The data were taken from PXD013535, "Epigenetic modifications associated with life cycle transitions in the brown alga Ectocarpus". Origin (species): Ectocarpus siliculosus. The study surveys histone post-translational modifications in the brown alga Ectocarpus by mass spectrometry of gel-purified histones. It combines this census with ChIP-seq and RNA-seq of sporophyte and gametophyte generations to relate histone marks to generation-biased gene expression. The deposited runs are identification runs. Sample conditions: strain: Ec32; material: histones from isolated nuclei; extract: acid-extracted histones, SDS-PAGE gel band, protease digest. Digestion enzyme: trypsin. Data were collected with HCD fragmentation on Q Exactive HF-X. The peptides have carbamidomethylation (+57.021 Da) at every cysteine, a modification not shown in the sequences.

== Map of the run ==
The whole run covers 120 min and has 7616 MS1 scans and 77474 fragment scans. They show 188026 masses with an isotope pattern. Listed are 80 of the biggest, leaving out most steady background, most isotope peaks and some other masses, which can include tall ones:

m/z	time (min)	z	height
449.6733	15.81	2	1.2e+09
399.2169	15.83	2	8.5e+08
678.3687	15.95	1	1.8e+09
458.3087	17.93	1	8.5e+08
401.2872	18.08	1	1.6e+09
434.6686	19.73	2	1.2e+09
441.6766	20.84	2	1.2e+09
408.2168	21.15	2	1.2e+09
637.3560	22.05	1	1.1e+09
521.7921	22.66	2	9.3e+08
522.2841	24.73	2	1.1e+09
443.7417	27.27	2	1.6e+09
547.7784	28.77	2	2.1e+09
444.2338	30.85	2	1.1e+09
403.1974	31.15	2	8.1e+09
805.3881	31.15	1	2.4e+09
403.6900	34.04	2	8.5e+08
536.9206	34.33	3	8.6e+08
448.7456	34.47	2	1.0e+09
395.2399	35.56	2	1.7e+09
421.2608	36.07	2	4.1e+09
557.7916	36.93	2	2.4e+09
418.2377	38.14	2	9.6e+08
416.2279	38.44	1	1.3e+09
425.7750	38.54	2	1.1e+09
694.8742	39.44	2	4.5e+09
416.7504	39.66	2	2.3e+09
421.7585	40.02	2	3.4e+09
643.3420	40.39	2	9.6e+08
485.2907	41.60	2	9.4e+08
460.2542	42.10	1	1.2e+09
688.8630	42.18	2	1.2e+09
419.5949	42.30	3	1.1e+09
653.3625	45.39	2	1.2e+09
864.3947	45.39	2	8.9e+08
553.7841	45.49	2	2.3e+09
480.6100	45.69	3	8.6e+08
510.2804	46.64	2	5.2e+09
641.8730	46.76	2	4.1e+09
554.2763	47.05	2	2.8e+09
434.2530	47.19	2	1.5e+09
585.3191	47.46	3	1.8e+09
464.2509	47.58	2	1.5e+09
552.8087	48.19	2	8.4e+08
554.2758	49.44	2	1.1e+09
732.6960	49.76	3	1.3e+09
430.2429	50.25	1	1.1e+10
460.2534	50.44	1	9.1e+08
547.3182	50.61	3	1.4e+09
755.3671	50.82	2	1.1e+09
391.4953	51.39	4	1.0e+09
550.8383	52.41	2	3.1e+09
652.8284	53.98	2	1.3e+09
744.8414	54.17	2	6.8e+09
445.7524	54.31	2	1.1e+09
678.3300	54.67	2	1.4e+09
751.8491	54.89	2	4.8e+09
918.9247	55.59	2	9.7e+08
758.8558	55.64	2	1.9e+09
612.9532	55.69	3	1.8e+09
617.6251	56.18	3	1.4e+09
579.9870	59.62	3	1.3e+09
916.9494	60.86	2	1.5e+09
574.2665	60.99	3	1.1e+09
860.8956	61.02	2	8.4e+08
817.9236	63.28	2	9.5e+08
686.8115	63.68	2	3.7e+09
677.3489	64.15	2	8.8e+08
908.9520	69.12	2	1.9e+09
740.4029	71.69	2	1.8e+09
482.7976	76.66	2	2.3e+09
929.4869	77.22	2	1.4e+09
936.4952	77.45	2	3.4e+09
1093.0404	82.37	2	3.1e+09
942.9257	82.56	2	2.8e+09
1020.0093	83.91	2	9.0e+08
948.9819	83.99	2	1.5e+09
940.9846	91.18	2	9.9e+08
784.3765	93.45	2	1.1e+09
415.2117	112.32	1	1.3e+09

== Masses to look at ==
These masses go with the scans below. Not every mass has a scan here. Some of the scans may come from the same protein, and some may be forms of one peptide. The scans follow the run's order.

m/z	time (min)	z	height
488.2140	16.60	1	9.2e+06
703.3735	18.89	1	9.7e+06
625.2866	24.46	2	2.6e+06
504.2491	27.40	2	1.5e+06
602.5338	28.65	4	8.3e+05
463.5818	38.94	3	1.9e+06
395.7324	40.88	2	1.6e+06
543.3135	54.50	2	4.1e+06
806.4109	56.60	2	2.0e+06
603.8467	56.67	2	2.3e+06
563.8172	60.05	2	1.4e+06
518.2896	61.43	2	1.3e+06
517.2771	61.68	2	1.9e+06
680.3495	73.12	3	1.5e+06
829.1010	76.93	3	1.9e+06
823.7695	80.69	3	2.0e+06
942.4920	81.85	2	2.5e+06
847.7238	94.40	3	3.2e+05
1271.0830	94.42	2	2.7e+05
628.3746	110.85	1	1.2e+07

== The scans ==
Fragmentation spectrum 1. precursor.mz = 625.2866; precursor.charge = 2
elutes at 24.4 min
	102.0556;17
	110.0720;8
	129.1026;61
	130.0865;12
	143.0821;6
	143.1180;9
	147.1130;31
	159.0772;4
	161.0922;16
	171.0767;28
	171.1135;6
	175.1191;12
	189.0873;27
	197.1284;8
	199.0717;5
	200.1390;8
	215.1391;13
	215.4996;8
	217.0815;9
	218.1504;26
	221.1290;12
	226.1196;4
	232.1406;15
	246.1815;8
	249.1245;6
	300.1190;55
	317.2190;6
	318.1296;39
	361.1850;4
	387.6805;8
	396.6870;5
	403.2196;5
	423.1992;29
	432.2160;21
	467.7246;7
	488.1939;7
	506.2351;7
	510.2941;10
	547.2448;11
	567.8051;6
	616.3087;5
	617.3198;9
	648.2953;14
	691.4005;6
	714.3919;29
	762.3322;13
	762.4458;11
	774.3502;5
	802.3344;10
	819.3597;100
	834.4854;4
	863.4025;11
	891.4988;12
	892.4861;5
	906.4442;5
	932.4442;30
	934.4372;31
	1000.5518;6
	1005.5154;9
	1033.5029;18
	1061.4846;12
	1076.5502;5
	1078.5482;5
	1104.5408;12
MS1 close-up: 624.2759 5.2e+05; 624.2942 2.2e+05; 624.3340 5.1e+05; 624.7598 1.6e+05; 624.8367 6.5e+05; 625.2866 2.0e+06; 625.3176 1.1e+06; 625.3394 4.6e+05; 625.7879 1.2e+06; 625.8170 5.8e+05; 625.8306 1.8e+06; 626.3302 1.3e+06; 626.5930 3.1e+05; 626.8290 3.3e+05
Peak labels: y1 +R (175.1191), y2 +G (232.1406), y3 +E (361.1850), y4 +A (432.2160), y5 +D (547.2448), y6 +T (648.2953), y7 +N (762.3322), y8 +G (819.3597), y9 +I (932.4442), y10 +E (1061.4846), b2 +TS (189.0873), b3 +E (318.1296), y8-NH3 (802.3344), b2-H2O (171.0767), b3-H2O (300.1190), a2 (161.0922), IG-CO internal (143.1180), IG internal (171.1135), SE-H2O internal (199.0717), SE internal (217.0815), immonium E (102.0556)
Top hit: TSEIGNTDAEGR
How sure: near certain, 99%

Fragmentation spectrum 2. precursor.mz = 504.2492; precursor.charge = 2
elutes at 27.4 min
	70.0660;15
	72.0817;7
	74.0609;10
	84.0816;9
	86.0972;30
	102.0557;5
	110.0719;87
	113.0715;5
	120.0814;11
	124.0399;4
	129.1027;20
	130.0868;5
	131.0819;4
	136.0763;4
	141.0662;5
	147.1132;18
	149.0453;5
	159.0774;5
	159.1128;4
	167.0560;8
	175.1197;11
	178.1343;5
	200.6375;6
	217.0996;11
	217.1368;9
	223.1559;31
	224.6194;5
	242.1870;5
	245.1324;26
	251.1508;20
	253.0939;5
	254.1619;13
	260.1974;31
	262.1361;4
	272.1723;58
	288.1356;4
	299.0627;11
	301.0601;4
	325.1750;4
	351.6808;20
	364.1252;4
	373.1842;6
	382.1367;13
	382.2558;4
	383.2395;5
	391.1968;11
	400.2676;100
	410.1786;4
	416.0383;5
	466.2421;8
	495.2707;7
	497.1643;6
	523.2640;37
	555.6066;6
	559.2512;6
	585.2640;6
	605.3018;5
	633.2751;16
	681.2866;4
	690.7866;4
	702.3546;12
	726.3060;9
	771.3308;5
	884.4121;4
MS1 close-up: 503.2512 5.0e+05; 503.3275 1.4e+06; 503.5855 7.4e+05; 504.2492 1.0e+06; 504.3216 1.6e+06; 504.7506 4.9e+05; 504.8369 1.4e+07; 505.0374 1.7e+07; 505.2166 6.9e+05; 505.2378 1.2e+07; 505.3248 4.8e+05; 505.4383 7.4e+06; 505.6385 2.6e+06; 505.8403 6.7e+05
Peak labels: y1 +R (175.1197), y7 (605.3018), y8 +P (702.3546), y8(2+) (351.6808), b2-H2O (217.0996), b3-H2O (288.1356), immonium P (70.0660), immonium T (74.0609), immonium F (120.0814)
Top hit: FSAPGSGTGAR
How sure: toss-up, 60%

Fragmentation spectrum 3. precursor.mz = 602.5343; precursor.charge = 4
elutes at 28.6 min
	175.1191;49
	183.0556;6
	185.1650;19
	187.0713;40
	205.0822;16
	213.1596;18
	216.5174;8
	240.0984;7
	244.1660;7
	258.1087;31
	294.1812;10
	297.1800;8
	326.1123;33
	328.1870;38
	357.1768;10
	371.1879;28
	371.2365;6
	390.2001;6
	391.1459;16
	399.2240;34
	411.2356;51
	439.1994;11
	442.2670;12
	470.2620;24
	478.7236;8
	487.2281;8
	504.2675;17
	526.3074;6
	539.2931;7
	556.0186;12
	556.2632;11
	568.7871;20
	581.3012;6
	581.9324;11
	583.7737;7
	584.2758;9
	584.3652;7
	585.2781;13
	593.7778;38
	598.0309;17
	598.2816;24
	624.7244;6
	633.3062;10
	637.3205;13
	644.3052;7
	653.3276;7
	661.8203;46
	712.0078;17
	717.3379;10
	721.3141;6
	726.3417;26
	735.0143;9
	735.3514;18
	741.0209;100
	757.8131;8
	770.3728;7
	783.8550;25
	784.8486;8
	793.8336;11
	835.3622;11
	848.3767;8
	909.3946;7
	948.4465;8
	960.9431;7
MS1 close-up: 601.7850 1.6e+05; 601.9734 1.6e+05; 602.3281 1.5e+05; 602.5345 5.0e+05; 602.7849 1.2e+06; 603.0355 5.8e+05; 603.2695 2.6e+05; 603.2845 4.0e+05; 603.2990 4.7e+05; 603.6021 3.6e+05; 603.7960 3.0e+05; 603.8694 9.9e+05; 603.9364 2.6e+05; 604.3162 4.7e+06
Peak labels: y1 +R (175.1191), y4(2+) +VYR (297.1800), y6(2+) +VE (411.2356), y8(2+) +AD (504.2675), y9(2+) +E (568.7871), y10(2+) +E (633.3062), y11(2+) +G (661.8203), y12(2+) +E (726.3417), y13(2+) +D (783.8550), y14(2+) +E (848.3767), y16(2+) +PK (960.9431), y18(3+) +GR (712.0078), y19(3+) +S (741.0209), y19(4+) (556.0186), b2 +GE (187.0713), b5 +SGR (487.2281), b6 +P (584.2758), b9(2+) +KED (478.7236), b15(2+) (793.8336), y12-H2O(2+) (717.3379), precursor-H2O(4+) (598.0309), precursor-NH3(4+) (598.2816), VEV internal (328.1870)
Top hit: GESGRPKEDEGEEADVEVYRR
How sure: near certain, 99%

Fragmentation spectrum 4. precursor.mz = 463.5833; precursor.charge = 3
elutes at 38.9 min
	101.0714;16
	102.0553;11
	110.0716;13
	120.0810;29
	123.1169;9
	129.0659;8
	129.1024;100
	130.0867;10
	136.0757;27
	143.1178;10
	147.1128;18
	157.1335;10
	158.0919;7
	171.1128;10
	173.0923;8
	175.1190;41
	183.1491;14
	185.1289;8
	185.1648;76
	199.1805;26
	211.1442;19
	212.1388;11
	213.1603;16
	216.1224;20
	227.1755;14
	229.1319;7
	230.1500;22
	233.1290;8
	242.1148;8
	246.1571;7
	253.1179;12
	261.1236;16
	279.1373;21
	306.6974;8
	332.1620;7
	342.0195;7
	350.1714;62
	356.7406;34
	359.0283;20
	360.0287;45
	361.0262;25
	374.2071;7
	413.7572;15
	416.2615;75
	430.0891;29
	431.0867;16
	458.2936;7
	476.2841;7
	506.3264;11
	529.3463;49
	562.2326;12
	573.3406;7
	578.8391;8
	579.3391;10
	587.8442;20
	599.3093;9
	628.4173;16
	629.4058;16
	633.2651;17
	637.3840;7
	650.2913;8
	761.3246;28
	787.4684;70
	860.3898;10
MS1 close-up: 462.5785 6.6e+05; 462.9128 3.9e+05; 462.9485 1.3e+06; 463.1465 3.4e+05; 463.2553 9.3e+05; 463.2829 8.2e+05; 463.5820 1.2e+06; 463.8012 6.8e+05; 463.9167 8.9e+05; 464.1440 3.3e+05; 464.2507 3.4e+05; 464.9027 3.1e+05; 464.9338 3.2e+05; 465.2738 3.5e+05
Peak labels: y1 +R (175.1190), y2 +A (246.1571), y4 +GL (416.2615), y5 +L (529.3463), y6 +V (628.4173), b6 (562.2326), b7 +A (633.2651), b8 +Q (761.3246), b9 +V (860.3898), y1-NH3 (158.0919), y2-NH3 (229.1319), immonium Q (101.0714)
Top hit: KDM[+15.9949]GGGAQVLGLAR
How sure: near certain, 99%

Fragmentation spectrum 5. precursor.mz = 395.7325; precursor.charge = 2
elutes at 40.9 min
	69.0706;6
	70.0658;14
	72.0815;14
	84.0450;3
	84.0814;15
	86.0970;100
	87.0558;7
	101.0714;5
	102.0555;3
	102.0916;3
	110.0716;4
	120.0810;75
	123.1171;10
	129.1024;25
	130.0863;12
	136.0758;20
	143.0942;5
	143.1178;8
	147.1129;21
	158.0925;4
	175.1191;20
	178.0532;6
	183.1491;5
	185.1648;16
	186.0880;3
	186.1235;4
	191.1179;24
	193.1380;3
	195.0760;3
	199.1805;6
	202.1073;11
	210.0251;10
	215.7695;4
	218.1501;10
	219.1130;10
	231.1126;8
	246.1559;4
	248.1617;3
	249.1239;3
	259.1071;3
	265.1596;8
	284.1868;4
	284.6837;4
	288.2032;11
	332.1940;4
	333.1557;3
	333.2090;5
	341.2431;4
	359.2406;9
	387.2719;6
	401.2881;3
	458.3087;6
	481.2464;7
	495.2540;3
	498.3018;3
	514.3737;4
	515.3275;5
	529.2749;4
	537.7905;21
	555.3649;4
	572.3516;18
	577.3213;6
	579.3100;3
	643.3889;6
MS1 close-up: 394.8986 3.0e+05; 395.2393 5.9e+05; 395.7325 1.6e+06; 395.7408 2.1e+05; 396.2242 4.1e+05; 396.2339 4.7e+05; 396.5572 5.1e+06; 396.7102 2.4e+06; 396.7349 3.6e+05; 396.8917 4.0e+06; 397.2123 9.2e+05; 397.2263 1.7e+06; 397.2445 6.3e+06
Peak labels: y1 +R (175.1191), y2 +A (246.1559), y3 +L (359.2406), y4 +V (458.3087), y5 +N (572.3516), y6 +A (643.3889), b2 +FA (219.1130), b3 +N (333.1557), y1-NH3 (158.0925), a2 (191.1179), AN internal (186.0880), immonium V (72.0815), immonium L/I (86.0970), immonium N (87.0558), immonium F (120.0810)
Top hit: FANVLAR
How sure: very likely, 90%

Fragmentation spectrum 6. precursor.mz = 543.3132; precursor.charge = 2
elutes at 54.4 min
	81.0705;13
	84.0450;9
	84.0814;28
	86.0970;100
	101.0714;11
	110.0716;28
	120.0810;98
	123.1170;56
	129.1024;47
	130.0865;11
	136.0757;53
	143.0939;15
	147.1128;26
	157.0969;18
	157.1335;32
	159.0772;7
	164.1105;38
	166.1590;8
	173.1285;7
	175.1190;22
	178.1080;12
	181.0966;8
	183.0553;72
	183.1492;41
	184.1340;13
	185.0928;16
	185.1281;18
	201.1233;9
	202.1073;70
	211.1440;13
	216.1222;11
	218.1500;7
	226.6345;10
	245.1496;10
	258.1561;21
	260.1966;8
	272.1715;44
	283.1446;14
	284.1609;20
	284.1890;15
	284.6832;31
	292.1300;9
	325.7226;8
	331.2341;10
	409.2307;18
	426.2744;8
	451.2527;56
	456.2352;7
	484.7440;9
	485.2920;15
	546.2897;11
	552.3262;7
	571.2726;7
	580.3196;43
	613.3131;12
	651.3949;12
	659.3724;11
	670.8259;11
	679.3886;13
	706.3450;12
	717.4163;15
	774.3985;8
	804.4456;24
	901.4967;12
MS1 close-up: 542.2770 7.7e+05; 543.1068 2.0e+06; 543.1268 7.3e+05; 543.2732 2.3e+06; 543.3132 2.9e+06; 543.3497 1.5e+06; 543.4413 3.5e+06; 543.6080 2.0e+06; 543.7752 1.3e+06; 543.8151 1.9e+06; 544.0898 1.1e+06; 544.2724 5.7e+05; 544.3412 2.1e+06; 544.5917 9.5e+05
Peak labels: y1 +K (147.1128), y2 +A (218.1500), y3 +I (331.2341), y7 (717.4163), y8 +S (804.4456), y9 +P (901.4967), y9(2+) (451.2527), b2 +LA (185.1281), y1-H2O (129.1024), y1-NH3 (130.0865), y2-NH3 (201.1233), a2 (157.1335), PSSLAD internal (571.2726), immonium K-NH3 (84.0814), immonium L/I (86.0970)
Top hit: LAPSSLADIAK
How sure: near certain, 99%

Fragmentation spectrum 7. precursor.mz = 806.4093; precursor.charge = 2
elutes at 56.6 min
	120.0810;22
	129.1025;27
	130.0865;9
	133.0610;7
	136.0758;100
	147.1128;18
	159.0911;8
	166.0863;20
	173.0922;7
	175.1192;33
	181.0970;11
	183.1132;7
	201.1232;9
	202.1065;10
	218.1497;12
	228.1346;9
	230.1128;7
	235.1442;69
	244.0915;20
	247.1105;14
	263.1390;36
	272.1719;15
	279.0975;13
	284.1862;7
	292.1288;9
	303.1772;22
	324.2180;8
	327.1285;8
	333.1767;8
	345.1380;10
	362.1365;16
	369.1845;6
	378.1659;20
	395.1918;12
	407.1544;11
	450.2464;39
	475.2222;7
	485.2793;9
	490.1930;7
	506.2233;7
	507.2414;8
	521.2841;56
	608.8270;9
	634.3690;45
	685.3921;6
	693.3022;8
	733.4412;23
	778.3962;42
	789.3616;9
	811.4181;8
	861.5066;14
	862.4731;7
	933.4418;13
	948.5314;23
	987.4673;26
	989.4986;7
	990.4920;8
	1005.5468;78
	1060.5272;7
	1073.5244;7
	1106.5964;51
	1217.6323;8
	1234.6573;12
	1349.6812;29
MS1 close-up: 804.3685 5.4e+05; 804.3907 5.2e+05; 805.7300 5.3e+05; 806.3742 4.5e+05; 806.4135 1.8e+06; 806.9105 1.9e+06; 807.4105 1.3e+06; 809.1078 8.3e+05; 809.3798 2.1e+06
Peak labels: y1 +R (175.1192), y2 +Q (303.1772), y3 +F (450.2464), y4 +A (521.2841), y5 +L (634.3690), y6 +V (733.4412), y8 +SQ (948.5314), y9 +G (1005.5468), y10 +T (1106.5964), y11 +Q (1234.6573), y12 +D (1349.6812), b2 +VY (263.1390), b3 +D (378.1659), b4 +Q (506.2233), y11-NH3 (1217.6323), y11-H2O(2+) (608.8270), b10-H2O (1073.5244), a2 (235.1442), QV internal (228.1346), QT internal (230.1128), DQ internal (244.0915), YD internal (279.0975), DQT-H2O internal (327.1285), DQT internal (345.1380), YDQ internal (407.1544), immonium F (120.0810), immonium Y (136.0758)
Top hit: VYDQTGSQVLAFQR
How sure: near certain, 99%

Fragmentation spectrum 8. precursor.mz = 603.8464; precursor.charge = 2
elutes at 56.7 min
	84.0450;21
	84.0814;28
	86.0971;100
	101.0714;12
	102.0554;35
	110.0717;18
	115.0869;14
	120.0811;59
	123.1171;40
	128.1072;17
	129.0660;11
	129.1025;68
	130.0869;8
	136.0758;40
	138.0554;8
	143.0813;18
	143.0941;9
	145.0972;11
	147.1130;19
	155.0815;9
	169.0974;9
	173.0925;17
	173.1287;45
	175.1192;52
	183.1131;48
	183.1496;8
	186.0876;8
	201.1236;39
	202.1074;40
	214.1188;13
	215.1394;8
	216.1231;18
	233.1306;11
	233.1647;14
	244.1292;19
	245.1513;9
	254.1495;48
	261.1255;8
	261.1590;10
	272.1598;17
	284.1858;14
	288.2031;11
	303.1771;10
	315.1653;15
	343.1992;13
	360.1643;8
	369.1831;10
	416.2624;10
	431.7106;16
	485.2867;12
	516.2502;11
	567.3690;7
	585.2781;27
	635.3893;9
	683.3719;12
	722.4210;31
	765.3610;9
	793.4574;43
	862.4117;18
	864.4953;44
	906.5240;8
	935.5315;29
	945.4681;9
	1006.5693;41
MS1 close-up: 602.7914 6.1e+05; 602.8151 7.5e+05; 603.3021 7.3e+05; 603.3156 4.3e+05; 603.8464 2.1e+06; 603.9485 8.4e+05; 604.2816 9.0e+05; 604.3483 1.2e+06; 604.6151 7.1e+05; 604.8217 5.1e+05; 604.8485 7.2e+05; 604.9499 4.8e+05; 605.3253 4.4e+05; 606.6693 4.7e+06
Peak labels: y1 +R (175.1192), y5 (635.3893), y6 +S (722.4210), y7 +A (793.4574), y8 +A (864.4953), y9 +A (935.5315), y10 +A (1006.5693), b2 +VT (201.1236), b3 +A (272.1598), b4 +A (343.1992), b2-H2O (183.1131), b3-H2O (254.1495), a2 (173.1287), AA-CO internal (115.0869), AA internal (143.0813), TA-CO internal (145.0972), TA-H2O internal (155.0815), TA internal (173.0925), AAA internal (214.1188), FL-CO internal (233.1647), TAA internal (244.1292), FL internal (261.1590), TAAA internal (315.1653), immonium L/I (86.0971), immonium F (120.0811)
Top hit: VTAAAASTFLVR
How sure: near certain, 99%

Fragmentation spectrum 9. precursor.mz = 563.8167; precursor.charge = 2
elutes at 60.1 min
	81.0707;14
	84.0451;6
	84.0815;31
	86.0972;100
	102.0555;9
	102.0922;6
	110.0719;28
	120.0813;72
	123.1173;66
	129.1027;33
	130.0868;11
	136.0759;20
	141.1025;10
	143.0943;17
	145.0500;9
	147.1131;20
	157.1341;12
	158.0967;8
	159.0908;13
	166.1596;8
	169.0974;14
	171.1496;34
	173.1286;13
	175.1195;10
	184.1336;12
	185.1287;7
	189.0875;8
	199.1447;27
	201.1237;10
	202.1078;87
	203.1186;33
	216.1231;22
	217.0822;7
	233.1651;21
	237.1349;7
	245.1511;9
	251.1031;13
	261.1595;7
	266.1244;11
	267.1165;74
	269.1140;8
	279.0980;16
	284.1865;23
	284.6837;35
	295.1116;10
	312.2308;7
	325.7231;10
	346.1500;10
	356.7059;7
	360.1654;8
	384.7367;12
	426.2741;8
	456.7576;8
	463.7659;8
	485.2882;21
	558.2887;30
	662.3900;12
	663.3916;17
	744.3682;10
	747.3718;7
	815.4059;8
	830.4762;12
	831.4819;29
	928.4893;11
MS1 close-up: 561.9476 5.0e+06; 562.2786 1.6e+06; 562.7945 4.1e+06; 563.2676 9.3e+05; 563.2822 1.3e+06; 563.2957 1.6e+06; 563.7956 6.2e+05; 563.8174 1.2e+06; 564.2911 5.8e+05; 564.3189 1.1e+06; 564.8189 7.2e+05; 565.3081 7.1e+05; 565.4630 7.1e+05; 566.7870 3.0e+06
Peak labels: y1 +K (147.1131), y6 (558.2887), y7 +W (744.3682), y8 +A (815.4059), y9 +L (928.4893), b2 +VV (199.1447), b3 +L (312.2308), y1-H2O (129.1027), y1-NH3 (130.0868), a2 (171.1496), immonium K-NH3 (84.0815), immonium L/I (86.0972), immonium W (159.0908)
Top hit: VVLAWPAGADK
How sure: near certain, 99%

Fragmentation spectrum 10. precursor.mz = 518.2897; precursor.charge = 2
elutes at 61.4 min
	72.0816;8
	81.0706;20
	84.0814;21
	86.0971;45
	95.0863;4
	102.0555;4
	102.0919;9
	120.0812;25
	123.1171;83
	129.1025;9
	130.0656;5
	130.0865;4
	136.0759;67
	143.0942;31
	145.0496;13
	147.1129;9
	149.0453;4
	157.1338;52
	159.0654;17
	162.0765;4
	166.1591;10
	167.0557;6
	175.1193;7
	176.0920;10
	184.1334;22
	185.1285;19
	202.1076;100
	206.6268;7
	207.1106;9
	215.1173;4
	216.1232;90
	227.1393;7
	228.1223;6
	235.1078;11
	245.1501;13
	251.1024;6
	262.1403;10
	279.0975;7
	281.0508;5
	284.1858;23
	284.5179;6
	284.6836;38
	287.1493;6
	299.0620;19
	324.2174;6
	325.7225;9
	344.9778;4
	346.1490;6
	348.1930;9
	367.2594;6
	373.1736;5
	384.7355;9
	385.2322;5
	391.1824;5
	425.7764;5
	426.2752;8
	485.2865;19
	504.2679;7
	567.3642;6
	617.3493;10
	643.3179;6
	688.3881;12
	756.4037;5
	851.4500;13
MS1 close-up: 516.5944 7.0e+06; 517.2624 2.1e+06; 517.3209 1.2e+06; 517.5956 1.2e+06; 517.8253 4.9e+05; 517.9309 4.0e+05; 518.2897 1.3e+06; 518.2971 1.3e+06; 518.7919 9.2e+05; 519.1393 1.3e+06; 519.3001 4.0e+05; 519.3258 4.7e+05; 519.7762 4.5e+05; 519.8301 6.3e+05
Peak labels: y1 +K (147.1129), y2 +D (262.1403), y3 +E (391.1824), y4 +L (504.2679), y5 +L (617.3493), y6 +A (688.3881), y7 +Y (851.4500), b2 +AL (185.1285), b3 +Y (348.1930), y1-H2O (129.1025), y1-NH3 (130.0865), y3-H2O (373.1736), a2 (157.1338), immonium K-NH3 (84.0814), immonium L/I (86.0971), immonium E (102.0555), immonium Y (136.0759)
Top hit: ALYALLEDK
How sure: near certain, 99%

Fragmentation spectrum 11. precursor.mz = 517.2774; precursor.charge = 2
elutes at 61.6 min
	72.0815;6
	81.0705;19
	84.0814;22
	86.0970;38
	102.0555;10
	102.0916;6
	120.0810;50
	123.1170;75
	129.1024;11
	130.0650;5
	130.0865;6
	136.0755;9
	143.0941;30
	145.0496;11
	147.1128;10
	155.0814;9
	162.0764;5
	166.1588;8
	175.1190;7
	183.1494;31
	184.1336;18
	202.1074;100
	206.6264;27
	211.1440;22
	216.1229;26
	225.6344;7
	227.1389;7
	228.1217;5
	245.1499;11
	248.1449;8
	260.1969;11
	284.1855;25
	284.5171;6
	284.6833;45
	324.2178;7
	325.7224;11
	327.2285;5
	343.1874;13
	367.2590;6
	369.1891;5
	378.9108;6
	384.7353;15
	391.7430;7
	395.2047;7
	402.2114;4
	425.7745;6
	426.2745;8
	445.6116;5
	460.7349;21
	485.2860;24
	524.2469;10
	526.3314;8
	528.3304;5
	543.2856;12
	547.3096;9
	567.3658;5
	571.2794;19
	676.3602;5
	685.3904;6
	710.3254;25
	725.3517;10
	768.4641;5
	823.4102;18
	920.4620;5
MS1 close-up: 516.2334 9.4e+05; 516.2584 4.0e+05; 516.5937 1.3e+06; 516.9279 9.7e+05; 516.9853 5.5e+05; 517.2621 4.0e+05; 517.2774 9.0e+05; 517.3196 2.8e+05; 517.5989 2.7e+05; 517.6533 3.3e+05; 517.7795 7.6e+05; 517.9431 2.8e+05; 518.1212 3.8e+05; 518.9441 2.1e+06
Peak labels: y1 +R (175.1190), y3 +GY (395.2047), y4 +E (524.2469), y5 +W (710.3254), y6 +L (823.4102), y7 +P (920.4620), y7(2+) (460.7349), b2 +LP (211.1440), a2 (183.1494), immonium L/I (86.0970), immonium E (102.0555), immonium Y (136.0755)
Top hit: LPLWEGYR
How sure: near certain, 99%

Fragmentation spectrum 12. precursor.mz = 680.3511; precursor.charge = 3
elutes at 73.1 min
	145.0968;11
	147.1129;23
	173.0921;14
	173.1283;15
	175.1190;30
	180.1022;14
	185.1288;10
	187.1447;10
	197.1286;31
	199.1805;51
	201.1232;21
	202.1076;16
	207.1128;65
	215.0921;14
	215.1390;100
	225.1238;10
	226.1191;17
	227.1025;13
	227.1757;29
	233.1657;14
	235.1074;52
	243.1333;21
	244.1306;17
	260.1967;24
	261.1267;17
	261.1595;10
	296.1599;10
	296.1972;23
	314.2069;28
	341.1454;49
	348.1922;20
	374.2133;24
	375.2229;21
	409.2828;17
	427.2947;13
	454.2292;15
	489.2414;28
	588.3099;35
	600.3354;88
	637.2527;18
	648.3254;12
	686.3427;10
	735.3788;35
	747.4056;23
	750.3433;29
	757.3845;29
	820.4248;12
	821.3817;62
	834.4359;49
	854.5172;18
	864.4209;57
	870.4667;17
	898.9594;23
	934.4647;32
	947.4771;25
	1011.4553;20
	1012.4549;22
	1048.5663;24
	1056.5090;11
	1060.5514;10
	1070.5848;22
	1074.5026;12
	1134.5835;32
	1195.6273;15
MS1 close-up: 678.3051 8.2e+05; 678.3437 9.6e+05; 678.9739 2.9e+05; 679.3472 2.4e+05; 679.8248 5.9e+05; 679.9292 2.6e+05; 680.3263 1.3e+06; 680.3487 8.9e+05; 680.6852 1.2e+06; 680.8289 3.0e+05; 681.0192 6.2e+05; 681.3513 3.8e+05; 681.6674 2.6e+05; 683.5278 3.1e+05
Peak labels: y1 +K (147.1129), y2 +L (260.1967), y3 +D (375.2229), y5 +PQ (600.3354), y6 +F (747.4056), y7 +S (834.4359), y9 +TI (1048.5663), y10 +F (1195.6273), y16(2+) (898.9594), b2 +EI (243.1333), b2-H2O (225.1238), b3-H2O (296.1599), b10-H2O (1074.5026), a2 (215.1390), PQD internal (341.1454), PQDL internal (454.2292)
Top hit: EIATDADKFTISFPQDLK
How sure: near certain, 99%
Another precursor seems to contribute: SFLM[+15.9949]EFVDAQR, charge 2, m/z 679.82; its peaks: y1 (175.1190), b2 (235.1074), b3 (348.1922), y3 (374.2133), y4 (489.2414), y5 (588.3099), y6 (735.3788), y7 (864.4209), y8 (1011.4553)

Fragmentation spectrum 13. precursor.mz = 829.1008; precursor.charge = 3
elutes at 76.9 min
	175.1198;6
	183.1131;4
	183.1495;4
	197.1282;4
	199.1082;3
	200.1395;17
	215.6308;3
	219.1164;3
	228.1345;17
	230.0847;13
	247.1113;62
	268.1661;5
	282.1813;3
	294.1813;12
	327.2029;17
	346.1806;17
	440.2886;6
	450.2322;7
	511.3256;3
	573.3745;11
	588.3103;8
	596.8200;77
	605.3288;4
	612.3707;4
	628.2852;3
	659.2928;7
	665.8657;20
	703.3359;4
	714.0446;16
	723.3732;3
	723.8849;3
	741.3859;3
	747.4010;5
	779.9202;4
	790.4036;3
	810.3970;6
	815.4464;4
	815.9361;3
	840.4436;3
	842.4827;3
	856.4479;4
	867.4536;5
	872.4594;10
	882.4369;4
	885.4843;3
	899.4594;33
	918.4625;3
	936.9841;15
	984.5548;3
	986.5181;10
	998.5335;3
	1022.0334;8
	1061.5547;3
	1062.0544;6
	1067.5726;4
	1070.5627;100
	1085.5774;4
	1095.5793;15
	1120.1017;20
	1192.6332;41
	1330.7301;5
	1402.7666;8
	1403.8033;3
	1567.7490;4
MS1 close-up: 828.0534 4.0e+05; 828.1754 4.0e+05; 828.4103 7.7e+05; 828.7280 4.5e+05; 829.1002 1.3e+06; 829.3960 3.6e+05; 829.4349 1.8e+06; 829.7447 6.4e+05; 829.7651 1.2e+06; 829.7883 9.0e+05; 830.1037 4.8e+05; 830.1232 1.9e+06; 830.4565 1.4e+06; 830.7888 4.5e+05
Peak labels: y1 +R (175.1198), y5 (573.3745), y8 +PGD (842.4827), y13 (1330.7301), y13(2+) (665.8657), y14(2+) +D (723.3732), y15(2+) +I (779.9202), y16(2+) +A (815.4464), y17(2+) +N (872.4594), y18(2+) +E (936.9841), y19(2+) +V (986.5181), y20(2+) +A (1022.0334), y21(2+) +P (1070.5627), y21(3+) (714.0446), y22(2+) +V (1120.1017), b2 +VM[+15.9949] (247.1113), b3 +V (346.1806), b18(2+) (899.4594), y21-H2O(2+) (1061.5547), y21-NH3(2+) (1062.0544), b2-CH4SO (183.1131), b3-CH4SO (282.1813), a2 (219.1164), VP internal (197.1282), VPA internal (268.1661)
Top hit: VM[+15.9949]VPAVENAIDGGAFRPGDVLVSR
How sure: near certain, 99%
Another precursor seems to contribute: NIVIATGSEVTPLPPVPVDNAQQK, charge 3, m/z 829.79; its peaks: b2 (228.1345), b3 (327.2029), b4 (440.2886), b5 (511.3256), y5 (588.3103), b6 (612.3707), y6 (703.3359), y9 (998.5335), y10 (1095.5793), y11 (1192.6332), y13 (1402.7666)

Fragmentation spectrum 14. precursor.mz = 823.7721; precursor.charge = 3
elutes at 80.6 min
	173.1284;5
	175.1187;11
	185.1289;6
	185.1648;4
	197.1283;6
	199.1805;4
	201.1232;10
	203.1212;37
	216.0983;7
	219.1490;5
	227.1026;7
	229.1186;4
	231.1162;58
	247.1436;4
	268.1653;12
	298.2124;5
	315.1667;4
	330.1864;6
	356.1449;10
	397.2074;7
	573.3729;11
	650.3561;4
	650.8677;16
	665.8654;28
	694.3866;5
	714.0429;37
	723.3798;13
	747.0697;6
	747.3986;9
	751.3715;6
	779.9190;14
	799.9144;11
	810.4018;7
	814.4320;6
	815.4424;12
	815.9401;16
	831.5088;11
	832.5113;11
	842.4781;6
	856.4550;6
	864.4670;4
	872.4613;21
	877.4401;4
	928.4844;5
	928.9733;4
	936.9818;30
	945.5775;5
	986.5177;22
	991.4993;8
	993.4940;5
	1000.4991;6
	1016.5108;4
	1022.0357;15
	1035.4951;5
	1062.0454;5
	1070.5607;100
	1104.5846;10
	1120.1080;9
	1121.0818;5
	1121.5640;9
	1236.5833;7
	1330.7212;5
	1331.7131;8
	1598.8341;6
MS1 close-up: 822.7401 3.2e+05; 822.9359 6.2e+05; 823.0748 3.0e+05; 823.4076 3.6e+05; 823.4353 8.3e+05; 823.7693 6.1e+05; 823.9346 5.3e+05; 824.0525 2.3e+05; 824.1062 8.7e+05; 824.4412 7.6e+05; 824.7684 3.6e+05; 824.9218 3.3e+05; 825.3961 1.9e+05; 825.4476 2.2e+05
Against scan 13, this peptide measures about 15.99 Da lighter. Shared peaks include that scan's y16(2+), y17(2+), y18(2+), y19(2+), y20(2+), y21(2+), y21(3+) and y22(2+). Moved by the same mass: that scan's b3 to 330.1864.
Peak labels: y1 +R (175.1187), y5 (573.3729), y8 +PGD (842.4781), y13 (1330.7212), y13(2+) (665.8654), y14(2+) +D (723.3798), y15(2+) +I (779.9190), y16(2+) +A (815.4424), y17(2+) +N (872.4613), y18(2+) +E (936.9818), y19(2+) +V (986.5177), y20(2+) +A (1022.0357), y21(2+) +P (1070.5607), y21(3+) (714.0429), y22(2+) +V (1120.1080), y22(3+) (747.0697), b2 +VM (231.1162), b3 +V (330.1864), b22(2+) (1104.5846), y21-NH3(2+) (1062.0454), b11-H2O (1121.5640), b13-NH3 (1236.5833), a2 (203.1212), AI internal (185.1289), VP internal (197.1283), VE-CO internal (201.1232), VE internal (229.1186), VPA internal (268.1653), PAVE internal (397.2074), y22(3+) isotope (747.3986), y16(2+) isotope (815.9401)
Top hit: VMVPAVENAIDGGAFRPGDVLVSR
How sure: near certain, 99%
Another precursor seems to contribute: SGAVNILNFNVGDGLR, charge 2, m/z 823.44; its peaks: b3 (216.0983), b4 (315.1667), y9 (991.4993), y12 (1331.7131)

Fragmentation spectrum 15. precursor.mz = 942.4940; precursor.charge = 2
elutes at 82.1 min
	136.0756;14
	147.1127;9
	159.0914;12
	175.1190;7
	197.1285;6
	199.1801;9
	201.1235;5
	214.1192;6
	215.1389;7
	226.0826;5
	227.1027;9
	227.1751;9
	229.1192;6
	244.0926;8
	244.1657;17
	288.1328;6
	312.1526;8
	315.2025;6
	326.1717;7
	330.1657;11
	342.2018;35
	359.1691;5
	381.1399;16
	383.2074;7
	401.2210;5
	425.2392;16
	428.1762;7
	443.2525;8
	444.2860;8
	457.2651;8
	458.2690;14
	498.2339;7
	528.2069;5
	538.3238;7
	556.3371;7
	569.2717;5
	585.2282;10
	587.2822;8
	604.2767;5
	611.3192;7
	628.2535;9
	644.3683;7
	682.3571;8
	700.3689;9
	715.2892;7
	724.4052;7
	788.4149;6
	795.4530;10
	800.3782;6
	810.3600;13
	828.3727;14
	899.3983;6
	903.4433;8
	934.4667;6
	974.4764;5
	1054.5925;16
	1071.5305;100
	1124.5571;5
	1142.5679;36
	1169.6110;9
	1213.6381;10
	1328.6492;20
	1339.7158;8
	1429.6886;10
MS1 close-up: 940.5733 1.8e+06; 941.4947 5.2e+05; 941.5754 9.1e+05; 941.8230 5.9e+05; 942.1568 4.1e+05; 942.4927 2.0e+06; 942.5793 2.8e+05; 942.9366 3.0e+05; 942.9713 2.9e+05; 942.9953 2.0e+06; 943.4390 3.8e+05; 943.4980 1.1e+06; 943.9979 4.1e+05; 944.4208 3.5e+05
Peak labels: y1 +K (147.1127), y2 +P (244.1657), y4 +SL (444.2860), y9 (903.4433), y10 +A (974.4764), y11 +P (1071.5305), y12 +A (1142.5679), y13 +W (1328.6492), y14 +T (1429.6886), b2 +LL (227.1751), b3 +D (342.2018), b5 +LT (556.3371), y12-H2O (1124.5571), b5-H2O (538.3238), b6-H2O (724.4052), a2 (199.1801), LT-H2O internal (197.1285), SL internal (201.1235), LT internal (215.1389), LD internal (229.1192), TW internal (288.1328), DLT-H2O internal (312.1526), DLT internal (330.1657), TWA internal (359.1691), LTW-H2O internal (383.2074), LTW internal (401.2210), PAGSD internal (428.1762), LDLT internal (443.2525), immonium W (159.0914)
Top hit: LLDLTWAPAGSDAESLPK
How sure: near certain, 99%

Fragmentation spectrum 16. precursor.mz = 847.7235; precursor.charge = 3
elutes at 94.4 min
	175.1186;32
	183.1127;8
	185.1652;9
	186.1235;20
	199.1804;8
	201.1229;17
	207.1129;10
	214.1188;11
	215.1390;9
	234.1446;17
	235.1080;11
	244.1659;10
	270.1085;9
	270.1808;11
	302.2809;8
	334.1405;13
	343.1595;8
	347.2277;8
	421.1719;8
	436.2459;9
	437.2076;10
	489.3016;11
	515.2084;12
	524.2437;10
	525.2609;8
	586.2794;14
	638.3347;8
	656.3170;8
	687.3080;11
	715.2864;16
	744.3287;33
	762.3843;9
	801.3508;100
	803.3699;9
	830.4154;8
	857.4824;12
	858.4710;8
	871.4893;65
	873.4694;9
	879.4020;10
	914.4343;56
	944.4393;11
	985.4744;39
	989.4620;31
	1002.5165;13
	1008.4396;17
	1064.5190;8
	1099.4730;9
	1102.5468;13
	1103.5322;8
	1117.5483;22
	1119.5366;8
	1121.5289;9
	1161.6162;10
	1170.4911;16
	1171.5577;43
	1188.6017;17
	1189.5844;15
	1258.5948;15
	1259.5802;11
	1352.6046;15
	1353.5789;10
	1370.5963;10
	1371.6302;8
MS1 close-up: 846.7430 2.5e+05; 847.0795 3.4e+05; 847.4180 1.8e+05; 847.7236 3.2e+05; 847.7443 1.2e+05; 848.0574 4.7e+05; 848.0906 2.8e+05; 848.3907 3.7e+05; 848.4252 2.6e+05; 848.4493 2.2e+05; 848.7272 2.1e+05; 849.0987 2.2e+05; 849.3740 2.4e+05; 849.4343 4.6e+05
Peak labels: y1 +R (175.1186), y3 +FD (437.2076), y4 +S (524.2437), y5 +Y (687.3080), y6 +G (744.3287), y7 +G (801.3508), y8 +I (914.4343), y9 +A (985.4744), y10 +W (1171.5577), y10(2+) (586.2794), y11 +S (1258.5948), b6 (515.2084), b8 +AE (715.2864), b13 (1170.4911), b15 +LS (1370.5963), b15-H2O (1352.6046), LS-H2O internal (183.1127), LS internal (201.1229), SF-CO internal (207.1129), SF internal (235.1080), GDVA internal (343.1595)
Top hit: GADGDVAEPDTAALSWAIGGYSFDR
How sure: near certain, 99%

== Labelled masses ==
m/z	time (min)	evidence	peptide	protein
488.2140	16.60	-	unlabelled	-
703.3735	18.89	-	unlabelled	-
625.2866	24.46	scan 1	TSEIGNTDAEGR	Leucyl aminopeptidase (D7FXS8)
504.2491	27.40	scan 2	FSAPGSGTGAR (uncertain)	Uncharacterized protein (D7FKN1), if the peptide is right
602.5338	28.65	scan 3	GESGRPKEDEGEEADVEVYRR	Uncharacterized protein (D7FKN1)
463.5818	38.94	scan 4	KDM[+15.9949]GGGAQVLGLAR	Leucyl aminopeptidase (D7FXS8)
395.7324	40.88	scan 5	FANVLAR	Uncharacterized protein (D7FKN1)
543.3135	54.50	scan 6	LAPSSLADIAK	Phospholipid scramblase (D7G7Z9)
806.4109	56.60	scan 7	VYDQTGSQVLAFQR	Phospholipid scramblase (D7G7Z9)
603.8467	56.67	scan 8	VTAAAASTFLVR	Leucyl aminopeptidase (D7FXS8)
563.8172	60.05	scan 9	VVLAWPAGADK	Leucyl aminopeptidase (D7FXS8)
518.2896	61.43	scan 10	ALYALLEDK	Leucyl aminopeptidase (D7FXS8)
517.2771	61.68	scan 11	LPLWEGYR	Leucyl aminopeptidase (D7FXS8)
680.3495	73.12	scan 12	EIATDADKFTISFPQDLK	Phospholipid scramblase (D7G7Z9)
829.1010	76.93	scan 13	VM[+15.9949]VPAVENAIDGGAFRPGDVLVSR	Leucyl aminopeptidase (D7FXS8)
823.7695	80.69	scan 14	VMVPAVENAIDGGAFRPGDVLVSR	Leucyl aminopeptidase (D7FXS8)
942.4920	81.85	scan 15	LLDLTWAPAGSDAESLPK	Leucyl aminopeptidase (D7FXS8)
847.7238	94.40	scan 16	GADGDVAEPDTAALSWAIGGYSFDR	Leucyl aminopeptidase (D7FXS8)
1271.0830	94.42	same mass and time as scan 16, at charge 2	GADGDVAEPDTAALSWAIGGYSFDR	Leucyl aminopeptidase (D7FXS8)
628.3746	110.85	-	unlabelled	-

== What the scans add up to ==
- Scans 1, 4, 8, 9, 10, 11, 13, 14, 15 and 16: 9 peptides of Leucyl aminopeptidase (Esi_0331_0019, D7FXS8). These scans cover residues 137-161, 181-191, 194-205, 265-282, 310-323, 336-359, 363-374, 438-445 and 525-533 of its 537 residues.
- Scans 3 and 5: 2 peptides of Uncharacterized protein (Esi_0146_0056, D7FKN1). These scans cover residues 416-422 and 684-704 of its 943 residues. Scan 2 may belong here too.
- Scans 6, 7 and 12: 3 peptides of Phospholipid scramblase (Esi_0086_0057, D7G7Z9). These scans cover residues 366-379 and 469-497 of its 573 residues.